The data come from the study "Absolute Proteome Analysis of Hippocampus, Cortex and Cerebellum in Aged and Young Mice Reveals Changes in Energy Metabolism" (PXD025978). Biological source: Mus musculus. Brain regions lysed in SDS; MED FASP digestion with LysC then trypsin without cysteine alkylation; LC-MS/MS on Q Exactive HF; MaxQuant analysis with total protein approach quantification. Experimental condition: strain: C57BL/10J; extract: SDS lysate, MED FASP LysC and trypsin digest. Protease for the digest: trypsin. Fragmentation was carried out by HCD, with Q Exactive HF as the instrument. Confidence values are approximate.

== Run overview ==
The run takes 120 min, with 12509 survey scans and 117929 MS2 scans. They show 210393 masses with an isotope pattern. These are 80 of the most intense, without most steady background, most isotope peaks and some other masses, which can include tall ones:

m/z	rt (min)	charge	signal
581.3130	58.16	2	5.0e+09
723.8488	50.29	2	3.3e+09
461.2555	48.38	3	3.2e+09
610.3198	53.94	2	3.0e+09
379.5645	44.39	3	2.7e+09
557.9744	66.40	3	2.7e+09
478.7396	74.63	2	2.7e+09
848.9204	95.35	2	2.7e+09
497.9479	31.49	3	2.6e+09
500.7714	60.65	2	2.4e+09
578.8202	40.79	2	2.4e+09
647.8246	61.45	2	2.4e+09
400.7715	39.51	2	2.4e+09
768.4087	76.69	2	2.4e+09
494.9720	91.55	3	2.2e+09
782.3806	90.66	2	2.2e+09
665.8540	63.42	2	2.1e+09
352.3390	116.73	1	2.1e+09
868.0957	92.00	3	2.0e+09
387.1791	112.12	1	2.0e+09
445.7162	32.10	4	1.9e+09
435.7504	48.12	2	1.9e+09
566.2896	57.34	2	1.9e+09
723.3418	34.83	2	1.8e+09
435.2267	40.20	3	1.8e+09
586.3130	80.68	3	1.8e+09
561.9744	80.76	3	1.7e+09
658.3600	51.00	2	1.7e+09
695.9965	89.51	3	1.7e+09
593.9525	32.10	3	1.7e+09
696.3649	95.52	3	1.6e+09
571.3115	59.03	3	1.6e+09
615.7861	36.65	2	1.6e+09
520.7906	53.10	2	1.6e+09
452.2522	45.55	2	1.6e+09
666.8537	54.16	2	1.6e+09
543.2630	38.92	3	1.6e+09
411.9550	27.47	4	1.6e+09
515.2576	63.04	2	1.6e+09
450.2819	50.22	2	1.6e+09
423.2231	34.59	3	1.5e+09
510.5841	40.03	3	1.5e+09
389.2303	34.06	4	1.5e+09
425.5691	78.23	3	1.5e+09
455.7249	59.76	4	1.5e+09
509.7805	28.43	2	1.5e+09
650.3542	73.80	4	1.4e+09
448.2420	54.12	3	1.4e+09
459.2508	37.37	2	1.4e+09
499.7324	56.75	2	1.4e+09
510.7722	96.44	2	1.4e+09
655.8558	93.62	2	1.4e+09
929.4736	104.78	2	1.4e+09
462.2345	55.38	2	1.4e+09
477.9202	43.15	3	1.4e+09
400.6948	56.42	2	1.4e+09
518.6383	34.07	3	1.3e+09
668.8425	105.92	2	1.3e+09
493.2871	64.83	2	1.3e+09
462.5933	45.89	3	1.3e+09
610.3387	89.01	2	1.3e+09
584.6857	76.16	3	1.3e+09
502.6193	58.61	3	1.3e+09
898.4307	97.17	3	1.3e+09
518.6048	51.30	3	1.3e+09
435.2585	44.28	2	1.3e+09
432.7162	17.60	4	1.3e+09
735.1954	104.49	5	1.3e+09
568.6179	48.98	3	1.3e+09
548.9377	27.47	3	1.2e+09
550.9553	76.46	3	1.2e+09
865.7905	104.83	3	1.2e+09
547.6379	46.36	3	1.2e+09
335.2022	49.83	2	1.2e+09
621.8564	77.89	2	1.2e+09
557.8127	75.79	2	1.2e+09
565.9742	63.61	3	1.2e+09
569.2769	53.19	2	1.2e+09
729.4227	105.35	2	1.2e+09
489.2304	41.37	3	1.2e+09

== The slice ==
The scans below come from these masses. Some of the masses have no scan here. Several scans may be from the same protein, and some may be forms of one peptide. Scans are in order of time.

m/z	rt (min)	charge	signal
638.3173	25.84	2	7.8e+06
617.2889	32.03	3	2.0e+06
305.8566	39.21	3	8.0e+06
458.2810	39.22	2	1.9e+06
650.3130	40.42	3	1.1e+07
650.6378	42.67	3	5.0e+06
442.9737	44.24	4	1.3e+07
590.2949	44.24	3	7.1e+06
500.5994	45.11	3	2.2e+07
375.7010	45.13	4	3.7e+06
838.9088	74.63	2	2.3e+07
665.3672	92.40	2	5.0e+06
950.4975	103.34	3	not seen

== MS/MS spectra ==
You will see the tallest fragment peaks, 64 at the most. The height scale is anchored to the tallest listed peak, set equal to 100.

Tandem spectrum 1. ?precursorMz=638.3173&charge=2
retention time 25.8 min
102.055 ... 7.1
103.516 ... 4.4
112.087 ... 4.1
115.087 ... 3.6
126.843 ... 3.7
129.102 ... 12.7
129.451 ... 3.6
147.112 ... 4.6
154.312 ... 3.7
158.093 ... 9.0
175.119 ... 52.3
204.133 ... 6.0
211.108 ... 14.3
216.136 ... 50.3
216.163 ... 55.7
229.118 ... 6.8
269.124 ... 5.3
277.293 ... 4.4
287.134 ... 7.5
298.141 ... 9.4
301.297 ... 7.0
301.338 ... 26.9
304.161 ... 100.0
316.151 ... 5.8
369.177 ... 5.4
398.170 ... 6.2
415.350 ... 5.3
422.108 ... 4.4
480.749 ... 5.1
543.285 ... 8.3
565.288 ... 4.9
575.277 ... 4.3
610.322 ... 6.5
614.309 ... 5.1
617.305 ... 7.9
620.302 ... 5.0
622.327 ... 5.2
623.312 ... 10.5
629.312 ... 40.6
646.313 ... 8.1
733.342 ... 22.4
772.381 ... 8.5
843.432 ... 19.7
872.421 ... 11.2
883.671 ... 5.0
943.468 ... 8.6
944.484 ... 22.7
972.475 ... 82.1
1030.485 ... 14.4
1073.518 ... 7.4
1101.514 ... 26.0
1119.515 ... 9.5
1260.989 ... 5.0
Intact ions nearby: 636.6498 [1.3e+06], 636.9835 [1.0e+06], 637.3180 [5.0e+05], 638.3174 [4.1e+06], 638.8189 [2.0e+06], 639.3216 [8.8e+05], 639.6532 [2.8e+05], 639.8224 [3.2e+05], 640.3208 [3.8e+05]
First choice: (ac)-SVSARSAAAEER - almost certain, 99%
Ion assignments:
102.055,a1
112.087,immonium R-NH3
158.093,y1-NH3
175.119,y1
211.108,b2-H2O
229.118,b2
287.134,y2-NH3
298.141,b3-H2O
304.161,y2
316.151,b3
369.177,b4-H2O
480.749,y9(2+)
543.285,b5
565.288,y11-NH3(2+)
575.277,y5
629.312,parent-H2O(2+)
646.313,y6
733.342,y7
772.381,b8
843.432,b9
872.421,y8-NH3
943.468,y9-NH3
972.475,b10
1030.485,y10-NH3
1073.518,a11
1101.514,b11

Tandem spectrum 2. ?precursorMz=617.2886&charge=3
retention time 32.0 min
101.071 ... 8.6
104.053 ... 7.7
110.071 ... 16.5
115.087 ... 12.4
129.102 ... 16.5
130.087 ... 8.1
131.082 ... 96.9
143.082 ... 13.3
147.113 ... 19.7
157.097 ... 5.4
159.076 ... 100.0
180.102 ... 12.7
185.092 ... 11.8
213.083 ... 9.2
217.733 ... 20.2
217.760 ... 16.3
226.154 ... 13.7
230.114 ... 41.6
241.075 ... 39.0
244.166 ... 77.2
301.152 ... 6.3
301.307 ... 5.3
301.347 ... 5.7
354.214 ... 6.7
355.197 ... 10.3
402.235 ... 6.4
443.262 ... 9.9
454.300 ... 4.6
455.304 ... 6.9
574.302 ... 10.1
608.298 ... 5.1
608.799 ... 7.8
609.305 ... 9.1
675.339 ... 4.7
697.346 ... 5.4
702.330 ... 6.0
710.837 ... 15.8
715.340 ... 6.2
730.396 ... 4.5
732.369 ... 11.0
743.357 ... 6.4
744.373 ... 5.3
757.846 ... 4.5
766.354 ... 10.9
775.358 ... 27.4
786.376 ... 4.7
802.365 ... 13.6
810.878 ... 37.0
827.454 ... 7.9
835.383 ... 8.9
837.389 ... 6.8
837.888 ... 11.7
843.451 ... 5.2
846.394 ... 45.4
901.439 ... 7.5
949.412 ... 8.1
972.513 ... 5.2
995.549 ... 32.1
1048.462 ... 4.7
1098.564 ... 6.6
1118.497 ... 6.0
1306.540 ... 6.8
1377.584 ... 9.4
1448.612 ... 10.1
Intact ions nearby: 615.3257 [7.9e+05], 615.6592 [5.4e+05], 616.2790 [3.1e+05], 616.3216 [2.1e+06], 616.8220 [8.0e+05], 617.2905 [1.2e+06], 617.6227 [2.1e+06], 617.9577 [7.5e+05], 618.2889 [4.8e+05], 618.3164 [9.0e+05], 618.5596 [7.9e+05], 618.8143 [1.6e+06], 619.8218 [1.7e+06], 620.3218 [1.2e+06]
First choice: SAAAEERSVNCGTMAQPK - almost certain, 99%
Ion assignments:
101.071,immonium Q
104.053,immonium M
115.087,internal-AA-CO
129.102,y1-H2O
130.087,y1-NH3
131.082,a2
143.082,internal-AA
147.113,y1
159.076,b2
226.154,y2-H2O
230.114,b3
244.166,y2
301.152,b4
354.214,y3-H2O
355.197,y3-NH3
443.262,y4
574.302,y5
675.339,y6
702.330,y13-NH3(2+)
710.837,y13(2+)
715.340,b7
732.369,y7
766.354,y14-H2O(2+)
775.358,y14(2+)
802.365,b8
810.878,y15(2+)
835.383,y8
837.389,y16-H2O(2+)
837.888,y16-NH3(2+)
846.394,y16(2+)
901.439,b9
949.412,y9
1118.497,b11

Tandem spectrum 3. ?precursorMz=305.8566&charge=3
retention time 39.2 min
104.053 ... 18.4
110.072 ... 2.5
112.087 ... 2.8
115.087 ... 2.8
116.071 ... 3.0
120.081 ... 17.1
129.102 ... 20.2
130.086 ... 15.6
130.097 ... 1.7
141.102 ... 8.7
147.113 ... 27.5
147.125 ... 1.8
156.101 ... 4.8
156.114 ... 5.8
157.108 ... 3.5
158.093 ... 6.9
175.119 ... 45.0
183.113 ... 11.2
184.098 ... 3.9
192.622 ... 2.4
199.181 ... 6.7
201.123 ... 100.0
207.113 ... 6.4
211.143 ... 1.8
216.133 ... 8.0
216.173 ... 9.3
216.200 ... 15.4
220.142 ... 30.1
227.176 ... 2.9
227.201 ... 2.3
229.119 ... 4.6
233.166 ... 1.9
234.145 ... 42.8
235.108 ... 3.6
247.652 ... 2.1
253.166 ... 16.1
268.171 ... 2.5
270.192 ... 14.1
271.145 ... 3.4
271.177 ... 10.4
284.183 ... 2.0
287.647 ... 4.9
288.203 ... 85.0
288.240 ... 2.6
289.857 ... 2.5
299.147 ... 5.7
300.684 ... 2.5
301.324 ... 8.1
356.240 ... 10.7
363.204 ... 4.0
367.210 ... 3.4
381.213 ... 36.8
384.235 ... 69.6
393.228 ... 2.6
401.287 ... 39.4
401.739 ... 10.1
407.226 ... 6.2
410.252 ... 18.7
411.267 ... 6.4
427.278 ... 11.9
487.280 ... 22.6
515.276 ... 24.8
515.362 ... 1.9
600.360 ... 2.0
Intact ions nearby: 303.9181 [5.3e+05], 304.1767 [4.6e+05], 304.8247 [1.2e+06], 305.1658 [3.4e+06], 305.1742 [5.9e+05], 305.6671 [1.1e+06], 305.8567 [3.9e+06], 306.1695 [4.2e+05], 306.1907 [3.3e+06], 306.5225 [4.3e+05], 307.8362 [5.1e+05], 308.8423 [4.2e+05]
First choice: LRNMLIR - almost certain, 99%
Ion assignments:
104.053,immonium M
112.087,immonium R-NH3
157.108,y1-H2O
158.093,y1-NH3
175.119,y1
192.622,b3(2+)
199.181,internal-LI-CO
227.176,internal-LI
253.166,b2-NH3
270.192,b2
271.177,y2-NH3
288.203,y2
356.240,a3
367.210,b3-NH3
384.235,b3
393.228,y6-NH3(2+)
401.287,y3
401.739,y6(2+)
487.280,a4
515.276,b4

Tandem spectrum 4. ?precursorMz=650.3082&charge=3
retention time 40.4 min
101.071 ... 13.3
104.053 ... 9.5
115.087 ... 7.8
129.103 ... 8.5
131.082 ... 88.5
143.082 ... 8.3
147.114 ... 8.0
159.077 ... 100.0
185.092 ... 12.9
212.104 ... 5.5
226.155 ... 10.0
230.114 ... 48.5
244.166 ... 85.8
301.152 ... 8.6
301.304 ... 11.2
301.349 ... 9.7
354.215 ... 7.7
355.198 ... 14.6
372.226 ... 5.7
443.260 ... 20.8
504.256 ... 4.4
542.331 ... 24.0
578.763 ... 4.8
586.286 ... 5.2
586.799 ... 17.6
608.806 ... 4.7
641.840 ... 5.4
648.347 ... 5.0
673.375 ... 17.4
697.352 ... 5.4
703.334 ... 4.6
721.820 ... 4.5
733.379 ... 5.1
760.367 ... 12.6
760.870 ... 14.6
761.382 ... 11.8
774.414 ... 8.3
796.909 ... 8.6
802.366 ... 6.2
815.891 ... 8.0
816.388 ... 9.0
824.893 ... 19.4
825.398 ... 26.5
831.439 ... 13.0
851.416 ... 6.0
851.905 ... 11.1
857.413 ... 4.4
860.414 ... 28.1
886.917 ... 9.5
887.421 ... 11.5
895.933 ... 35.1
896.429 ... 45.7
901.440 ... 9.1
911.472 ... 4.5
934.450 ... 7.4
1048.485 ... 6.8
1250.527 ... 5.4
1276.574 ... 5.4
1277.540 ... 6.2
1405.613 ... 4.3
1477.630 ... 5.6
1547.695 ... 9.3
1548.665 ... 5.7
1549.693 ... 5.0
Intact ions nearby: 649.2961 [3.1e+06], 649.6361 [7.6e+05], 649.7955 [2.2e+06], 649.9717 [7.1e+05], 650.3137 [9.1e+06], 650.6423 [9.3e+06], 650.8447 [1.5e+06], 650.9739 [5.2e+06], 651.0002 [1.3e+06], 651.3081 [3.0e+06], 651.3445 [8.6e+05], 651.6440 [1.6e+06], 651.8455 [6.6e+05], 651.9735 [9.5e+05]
First choice: SAAAEERSVNCGTMVAQPK - highly likely, 90%
Ion assignments:
101.071,immonium Q
104.053,immonium M
115.087,internal-AA-CO
129.103,y1-H2O
131.082,a2
143.082,internal-AA
147.114,y1
159.077,b2
212.104,b3-H2O
226.155,y2-H2O
230.114,b3
244.166,y2
301.152,b4
354.215,y3-H2O
355.198,y3-NH3
372.226,y3
443.260,y4
542.331,y5
673.375,y6
760.367,y14(2+)
760.870,y14(2+) isotope
774.414,y7
802.366,b8
815.891,y15-H2O(2+)
816.388,y15-NH3(2+)
824.893,y15(2+)
825.398,y15(2+) isotope
831.439,y8
851.416,y16-H2O(2+)
851.905,y16-NH3(2+)
860.414,y16(2+)
886.917,y17-H2O(2+)
887.421,y17-NH3(2+)
895.933,y17(2+)
896.429,y17(2+) isotope
901.440,b9
934.450,y9
1048.485,y10
1276.574,b13

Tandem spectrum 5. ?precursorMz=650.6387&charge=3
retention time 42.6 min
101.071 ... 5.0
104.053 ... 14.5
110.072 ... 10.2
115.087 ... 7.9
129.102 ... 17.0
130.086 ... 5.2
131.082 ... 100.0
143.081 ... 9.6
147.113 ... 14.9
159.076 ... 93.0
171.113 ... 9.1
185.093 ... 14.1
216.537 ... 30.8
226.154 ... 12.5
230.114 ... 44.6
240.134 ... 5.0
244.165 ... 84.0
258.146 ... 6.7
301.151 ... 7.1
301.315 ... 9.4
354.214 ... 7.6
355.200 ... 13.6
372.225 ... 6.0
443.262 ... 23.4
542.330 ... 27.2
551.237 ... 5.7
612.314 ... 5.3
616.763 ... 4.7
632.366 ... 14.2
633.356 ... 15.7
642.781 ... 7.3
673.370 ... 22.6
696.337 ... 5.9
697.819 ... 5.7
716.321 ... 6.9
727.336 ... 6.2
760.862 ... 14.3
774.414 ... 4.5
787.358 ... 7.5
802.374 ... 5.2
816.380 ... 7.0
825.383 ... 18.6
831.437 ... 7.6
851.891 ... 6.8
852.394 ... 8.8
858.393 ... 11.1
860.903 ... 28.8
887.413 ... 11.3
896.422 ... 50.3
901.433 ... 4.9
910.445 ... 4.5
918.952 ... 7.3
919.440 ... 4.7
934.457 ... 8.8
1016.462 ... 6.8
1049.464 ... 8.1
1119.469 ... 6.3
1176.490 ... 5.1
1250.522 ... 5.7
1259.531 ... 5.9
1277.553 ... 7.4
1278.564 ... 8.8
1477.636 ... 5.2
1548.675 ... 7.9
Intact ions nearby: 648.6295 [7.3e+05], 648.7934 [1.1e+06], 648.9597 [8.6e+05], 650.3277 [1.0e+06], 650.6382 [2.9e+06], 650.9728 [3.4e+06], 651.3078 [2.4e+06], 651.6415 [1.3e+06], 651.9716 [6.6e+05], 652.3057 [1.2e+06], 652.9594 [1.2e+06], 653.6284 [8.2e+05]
Against scan 4, this peptide measures about 0.99 Da heavier. The peaks in common include scan 4's y2, y3, y4, y5, y6, y7, y8 and y9. Moved by the same mass, divided by the ion's charge: that scan's b13 to 1277.553, y10 to 1049.464, y14(2+) to 760.862, y15(2+) to 825.383, y16(2+) to 860.903.
First choice: SAAAEERSVN(deam)CGTMVAQPK - almost certain, 99%
Ion assignments:
101.071,immonium Q
104.053,immonium M
115.087,internal-AA-CO
129.102,y1-H2O
130.086,y1-NH3
131.082,a2
143.081,internal-AA
147.113,y1
159.076,b2
171.113,internal-VA
226.154,y2-H2O
230.114,b3
244.165,y2
301.151,b4
354.214,y3-H2O
355.200,y3-NH3
372.225,y3
443.262,y4
542.330,y5
551.237,b11-H2O(2+)
673.370,y6
696.337,y13(2+)
760.862,y14(2+)
774.414,y7
802.374,b8
816.380,y15-H2O(2+)
825.383,y15(2+)
831.437,y8
851.891,y16-H2O(2+)
852.394,y16-NH3(2+)
860.903,y16(2+)
887.413,y17-H2O(2+)
896.422,y17(2+)
901.433,b9
934.457,y9
1016.462,b10
1049.464,y10
1119.469,b11
1176.490,b12
1259.531,b13-H2O
1277.553,b13
1278.564,b13 isotope

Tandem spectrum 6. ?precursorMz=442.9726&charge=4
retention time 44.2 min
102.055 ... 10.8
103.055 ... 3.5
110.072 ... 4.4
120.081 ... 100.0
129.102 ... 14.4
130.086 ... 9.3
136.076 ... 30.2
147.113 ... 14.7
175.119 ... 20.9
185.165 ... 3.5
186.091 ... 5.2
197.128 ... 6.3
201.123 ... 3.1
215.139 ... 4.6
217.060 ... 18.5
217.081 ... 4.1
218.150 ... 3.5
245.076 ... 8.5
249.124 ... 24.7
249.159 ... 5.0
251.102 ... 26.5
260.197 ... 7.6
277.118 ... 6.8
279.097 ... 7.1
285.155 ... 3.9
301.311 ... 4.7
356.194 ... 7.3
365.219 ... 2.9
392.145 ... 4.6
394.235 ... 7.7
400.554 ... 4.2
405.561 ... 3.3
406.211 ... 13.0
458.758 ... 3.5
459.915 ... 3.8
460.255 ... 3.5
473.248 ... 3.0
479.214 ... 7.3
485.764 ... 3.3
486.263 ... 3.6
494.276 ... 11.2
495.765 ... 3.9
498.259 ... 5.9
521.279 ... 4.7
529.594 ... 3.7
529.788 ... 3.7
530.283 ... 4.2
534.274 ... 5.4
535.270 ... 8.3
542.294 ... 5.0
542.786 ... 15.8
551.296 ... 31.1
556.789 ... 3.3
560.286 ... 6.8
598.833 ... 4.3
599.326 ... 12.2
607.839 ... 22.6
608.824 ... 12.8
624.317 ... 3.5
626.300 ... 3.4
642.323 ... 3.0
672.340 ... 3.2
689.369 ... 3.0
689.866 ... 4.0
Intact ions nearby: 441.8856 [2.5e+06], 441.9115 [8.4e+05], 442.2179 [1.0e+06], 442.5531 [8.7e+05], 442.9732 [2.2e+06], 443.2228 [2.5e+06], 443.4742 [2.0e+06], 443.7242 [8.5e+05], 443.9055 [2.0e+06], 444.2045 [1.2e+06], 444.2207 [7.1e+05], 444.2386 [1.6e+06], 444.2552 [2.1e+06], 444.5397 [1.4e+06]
First choice: FEDYLNAESRVNRR - almost certain, 99%
Ion assignments:
102.055,immonium E
120.081,immonium F
136.076,immonium Y
175.119,y1
217.081,internal-ES
245.076,internal-ED
249.124,a2
251.102,internal-DY-CO
277.118,b2
279.097,internal-DY
392.145,b3
394.235,y6(2+)
405.561,y10(3+)
458.758,y7(2+)
459.915,y11(3+)
485.764,y8-NH3(2+)
486.263,y8-NH3(2+) isotope
494.276,y8(2+)
498.259,y12(3+)
542.294,y9-H2O(2+)
542.786,y9-NH3(2+)
551.296,y9(2+)
598.833,y10-H2O(2+)
599.326,y10-NH3(2+)
607.839,y10(2+)
689.369,y11(2+)
689.866,y11(2+) isotope

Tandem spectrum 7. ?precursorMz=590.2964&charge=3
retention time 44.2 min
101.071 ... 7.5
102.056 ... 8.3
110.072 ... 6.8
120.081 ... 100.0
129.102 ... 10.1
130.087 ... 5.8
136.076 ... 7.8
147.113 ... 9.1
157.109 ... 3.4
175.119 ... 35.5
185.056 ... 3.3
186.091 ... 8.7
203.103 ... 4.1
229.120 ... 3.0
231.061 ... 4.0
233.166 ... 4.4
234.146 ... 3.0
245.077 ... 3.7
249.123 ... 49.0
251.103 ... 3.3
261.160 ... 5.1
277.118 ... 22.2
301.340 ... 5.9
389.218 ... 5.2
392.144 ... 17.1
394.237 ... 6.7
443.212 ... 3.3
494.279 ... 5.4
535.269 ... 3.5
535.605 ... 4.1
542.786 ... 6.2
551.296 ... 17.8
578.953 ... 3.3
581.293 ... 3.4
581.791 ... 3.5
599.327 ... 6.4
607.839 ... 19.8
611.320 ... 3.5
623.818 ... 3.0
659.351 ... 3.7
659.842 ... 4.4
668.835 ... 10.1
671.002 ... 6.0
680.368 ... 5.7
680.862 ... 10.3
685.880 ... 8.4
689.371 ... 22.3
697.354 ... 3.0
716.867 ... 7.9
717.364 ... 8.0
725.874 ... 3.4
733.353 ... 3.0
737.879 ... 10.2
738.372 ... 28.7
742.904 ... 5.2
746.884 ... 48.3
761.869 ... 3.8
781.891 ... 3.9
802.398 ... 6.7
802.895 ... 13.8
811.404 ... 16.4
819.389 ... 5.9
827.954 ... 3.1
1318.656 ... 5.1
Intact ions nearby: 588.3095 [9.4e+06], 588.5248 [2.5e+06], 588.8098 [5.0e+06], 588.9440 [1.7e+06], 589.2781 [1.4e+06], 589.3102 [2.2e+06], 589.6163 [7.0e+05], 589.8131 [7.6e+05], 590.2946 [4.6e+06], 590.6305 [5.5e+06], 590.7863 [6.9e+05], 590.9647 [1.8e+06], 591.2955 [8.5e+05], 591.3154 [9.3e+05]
The same neutral mass as scan 6, at another charge and at about the same time. The peaks in common include scan 6's b2, b3, y1, y6(2+), y8(2+), y9(2+), y10(2+) and y11(2+).
First choice: FEDYLNAESRVNRR - almost certain, 99%
Ion assignments:
102.056,immonium E
120.081,immonium F
136.076,immonium Y
157.109,y1-H2O
175.119,y1
245.077,internal-ED
249.123,a2
277.118,b2
392.144,b3
394.237,y6(2+)
494.279,y8(2+)
542.786,y9-NH3(2+)
551.296,y9(2+)
599.327,y10-NH3(2+)
607.839,y10(2+)
680.368,y11-H2O(2+)
680.862,y11-NH3(2+)
689.371,y11(2+)
737.879,y12-H2O(2+)
738.372,y12-NH3(2+)
746.884,y12(2+)
802.398,y13-H2O(2+)
802.895,y13-NH3(2+)
811.404,y13(2+)

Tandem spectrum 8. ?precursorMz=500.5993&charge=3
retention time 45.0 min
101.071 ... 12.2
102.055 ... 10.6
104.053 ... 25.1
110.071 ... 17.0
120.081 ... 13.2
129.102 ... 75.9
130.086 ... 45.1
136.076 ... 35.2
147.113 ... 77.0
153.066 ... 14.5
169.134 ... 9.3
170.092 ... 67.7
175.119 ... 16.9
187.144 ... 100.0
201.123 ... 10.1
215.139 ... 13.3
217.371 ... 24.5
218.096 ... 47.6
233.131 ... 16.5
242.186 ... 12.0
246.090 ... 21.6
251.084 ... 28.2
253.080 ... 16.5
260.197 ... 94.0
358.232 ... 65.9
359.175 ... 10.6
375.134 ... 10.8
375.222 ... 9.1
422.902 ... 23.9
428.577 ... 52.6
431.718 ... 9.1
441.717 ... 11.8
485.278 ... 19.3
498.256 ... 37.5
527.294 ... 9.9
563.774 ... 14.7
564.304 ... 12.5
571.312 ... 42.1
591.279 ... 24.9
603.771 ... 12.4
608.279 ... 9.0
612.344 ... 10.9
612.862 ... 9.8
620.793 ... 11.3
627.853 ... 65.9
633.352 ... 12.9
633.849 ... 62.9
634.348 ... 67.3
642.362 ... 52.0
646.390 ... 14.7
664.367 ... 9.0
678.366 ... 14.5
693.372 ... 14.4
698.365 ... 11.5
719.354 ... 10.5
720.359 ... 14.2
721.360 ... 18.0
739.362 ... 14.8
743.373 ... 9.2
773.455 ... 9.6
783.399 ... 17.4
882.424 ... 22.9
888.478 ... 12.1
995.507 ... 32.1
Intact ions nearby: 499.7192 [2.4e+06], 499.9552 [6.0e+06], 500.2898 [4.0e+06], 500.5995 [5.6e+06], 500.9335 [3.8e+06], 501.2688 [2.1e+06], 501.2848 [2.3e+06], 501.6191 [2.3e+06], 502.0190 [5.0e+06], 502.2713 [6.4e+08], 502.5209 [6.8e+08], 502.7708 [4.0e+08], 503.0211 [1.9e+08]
First choice: NMLIRTHMQDLK - almost certain, 99%
Ion assignments:
101.071,immonium Q
104.053,immonium M
110.071,immonium H
129.102,y1-H2O
130.086,y1-NH3
147.113,y1
218.096,a2
242.186,y2-H2O
246.090,b2
260.197,y2
359.175,b3
375.134,internal-MQD
375.222,y3
571.312,y9(2+)
620.793,b10(2+)
627.853,y10(2+)
693.372,y11(2+)

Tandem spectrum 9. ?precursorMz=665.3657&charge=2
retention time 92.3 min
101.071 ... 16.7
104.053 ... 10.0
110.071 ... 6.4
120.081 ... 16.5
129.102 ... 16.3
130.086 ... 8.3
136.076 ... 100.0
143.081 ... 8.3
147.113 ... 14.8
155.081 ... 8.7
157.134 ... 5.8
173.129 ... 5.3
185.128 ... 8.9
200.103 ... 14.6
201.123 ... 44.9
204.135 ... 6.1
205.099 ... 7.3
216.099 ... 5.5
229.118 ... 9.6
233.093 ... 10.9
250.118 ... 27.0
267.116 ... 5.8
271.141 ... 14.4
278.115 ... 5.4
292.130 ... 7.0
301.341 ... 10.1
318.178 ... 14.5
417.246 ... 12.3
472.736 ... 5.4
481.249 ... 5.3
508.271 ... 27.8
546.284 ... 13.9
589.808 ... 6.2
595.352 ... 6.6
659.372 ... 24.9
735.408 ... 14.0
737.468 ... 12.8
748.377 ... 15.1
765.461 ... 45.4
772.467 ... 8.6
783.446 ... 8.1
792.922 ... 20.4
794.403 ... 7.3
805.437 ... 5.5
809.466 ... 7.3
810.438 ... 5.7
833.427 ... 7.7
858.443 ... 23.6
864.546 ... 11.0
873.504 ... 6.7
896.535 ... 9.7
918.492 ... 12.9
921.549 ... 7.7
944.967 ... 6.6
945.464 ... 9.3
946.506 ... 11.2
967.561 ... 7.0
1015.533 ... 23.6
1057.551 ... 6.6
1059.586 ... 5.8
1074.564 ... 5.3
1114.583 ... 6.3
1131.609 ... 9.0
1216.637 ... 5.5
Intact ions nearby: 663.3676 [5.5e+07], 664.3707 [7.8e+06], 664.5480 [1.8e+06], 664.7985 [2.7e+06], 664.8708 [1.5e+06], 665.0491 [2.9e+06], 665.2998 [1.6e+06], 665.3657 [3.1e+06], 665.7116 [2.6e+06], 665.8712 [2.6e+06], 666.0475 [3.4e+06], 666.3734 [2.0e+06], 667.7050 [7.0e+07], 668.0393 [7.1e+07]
First choice: VVGSNTIIEVNGK - highly likely, 90%
Ion assignments:
129.102,y1-H2O
130.086,y1-NH3
147.113,y1
204.135,y2
318.178,y3
417.246,y4
546.284,y5
659.372,y6
772.467,y7
873.504,y8
1057.551,y10-NH3
1114.583,y11-NH3
1131.609,y11

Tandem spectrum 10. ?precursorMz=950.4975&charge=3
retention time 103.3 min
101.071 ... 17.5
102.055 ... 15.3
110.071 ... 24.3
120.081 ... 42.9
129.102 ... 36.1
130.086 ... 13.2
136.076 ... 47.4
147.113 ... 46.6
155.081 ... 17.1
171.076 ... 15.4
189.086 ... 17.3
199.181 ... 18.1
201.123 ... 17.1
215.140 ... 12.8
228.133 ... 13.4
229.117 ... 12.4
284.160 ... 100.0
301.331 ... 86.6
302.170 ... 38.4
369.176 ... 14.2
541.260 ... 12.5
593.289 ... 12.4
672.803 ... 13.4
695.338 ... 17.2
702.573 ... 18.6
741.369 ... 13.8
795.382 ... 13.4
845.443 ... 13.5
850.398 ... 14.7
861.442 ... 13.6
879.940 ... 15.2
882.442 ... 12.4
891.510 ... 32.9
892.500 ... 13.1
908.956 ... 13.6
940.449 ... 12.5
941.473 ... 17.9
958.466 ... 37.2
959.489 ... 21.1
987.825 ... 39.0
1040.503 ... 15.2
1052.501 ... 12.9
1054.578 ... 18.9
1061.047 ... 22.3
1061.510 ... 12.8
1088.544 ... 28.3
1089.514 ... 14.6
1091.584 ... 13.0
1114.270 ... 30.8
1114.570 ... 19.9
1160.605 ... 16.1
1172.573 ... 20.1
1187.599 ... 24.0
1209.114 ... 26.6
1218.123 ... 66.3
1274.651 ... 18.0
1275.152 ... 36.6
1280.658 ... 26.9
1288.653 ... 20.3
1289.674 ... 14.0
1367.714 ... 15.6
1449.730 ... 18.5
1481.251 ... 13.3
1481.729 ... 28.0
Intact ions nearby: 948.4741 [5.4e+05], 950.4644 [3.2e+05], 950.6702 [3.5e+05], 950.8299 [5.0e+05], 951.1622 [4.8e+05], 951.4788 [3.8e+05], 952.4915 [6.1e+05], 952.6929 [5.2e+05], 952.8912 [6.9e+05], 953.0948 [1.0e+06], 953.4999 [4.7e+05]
First choice: STLIN(deam)SLFLTDLYSPEYPGPSHRIK - highly likely, 85%
Ion assignments:
102.055,immonium E
110.071,immonium H
120.081,immonium F
129.102,y1-H2O
130.086,y1-NH3
136.076,immonium Y
147.113,y1
171.076,b2-H2O
189.086,b2
284.160,b3-H2O
302.170,b3
879.940,y15(2+)
891.510,y8
1054.578,y9
1091.584,b10
1160.605,y20(2+)
1209.114,y21-H2O(2+)
1218.123,y21(2+)
1274.651,y22(2+)
1275.152,y22(2+) isotope
1280.658,y11
1367.714,y12

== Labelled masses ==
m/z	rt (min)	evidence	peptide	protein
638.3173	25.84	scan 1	(ac)-SVSARSAAAEER	Septin7
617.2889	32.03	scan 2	SAAAEERSVNCGTMAQPK	Septin7
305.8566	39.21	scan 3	LRNMLIR	Septin7 (or a close relative)
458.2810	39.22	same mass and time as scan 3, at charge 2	LRNMLIR	Septin7 (or a close relative)
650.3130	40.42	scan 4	SAAAEERSVNCGTMVAQPK	a variant or close relative of Septin7
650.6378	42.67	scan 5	SAAAEERSVN(deam)CGTMVAQPK	a variant or close relative of Septin7
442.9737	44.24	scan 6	FEDYLNAESRVNRR	Septin7
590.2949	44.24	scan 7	FEDYLNAESRVNRR	Septin7
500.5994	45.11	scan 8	NMLIRTHMQDLK	Septin7
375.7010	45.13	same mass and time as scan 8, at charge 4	NMLIRTHMQDLK	Septin7
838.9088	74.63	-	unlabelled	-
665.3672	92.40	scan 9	VVGSNTIIEVNGK	Septin7
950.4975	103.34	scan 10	STLIN(deam)SLFLTDLYSPEYPGPSHRIK	Septin7

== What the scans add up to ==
- Scans 1, 2, 3, 4, 5, 6, 7, 8, 9 and 10: 8 peptides of Septin-7 (Septin7, O55131) or of its close relatives.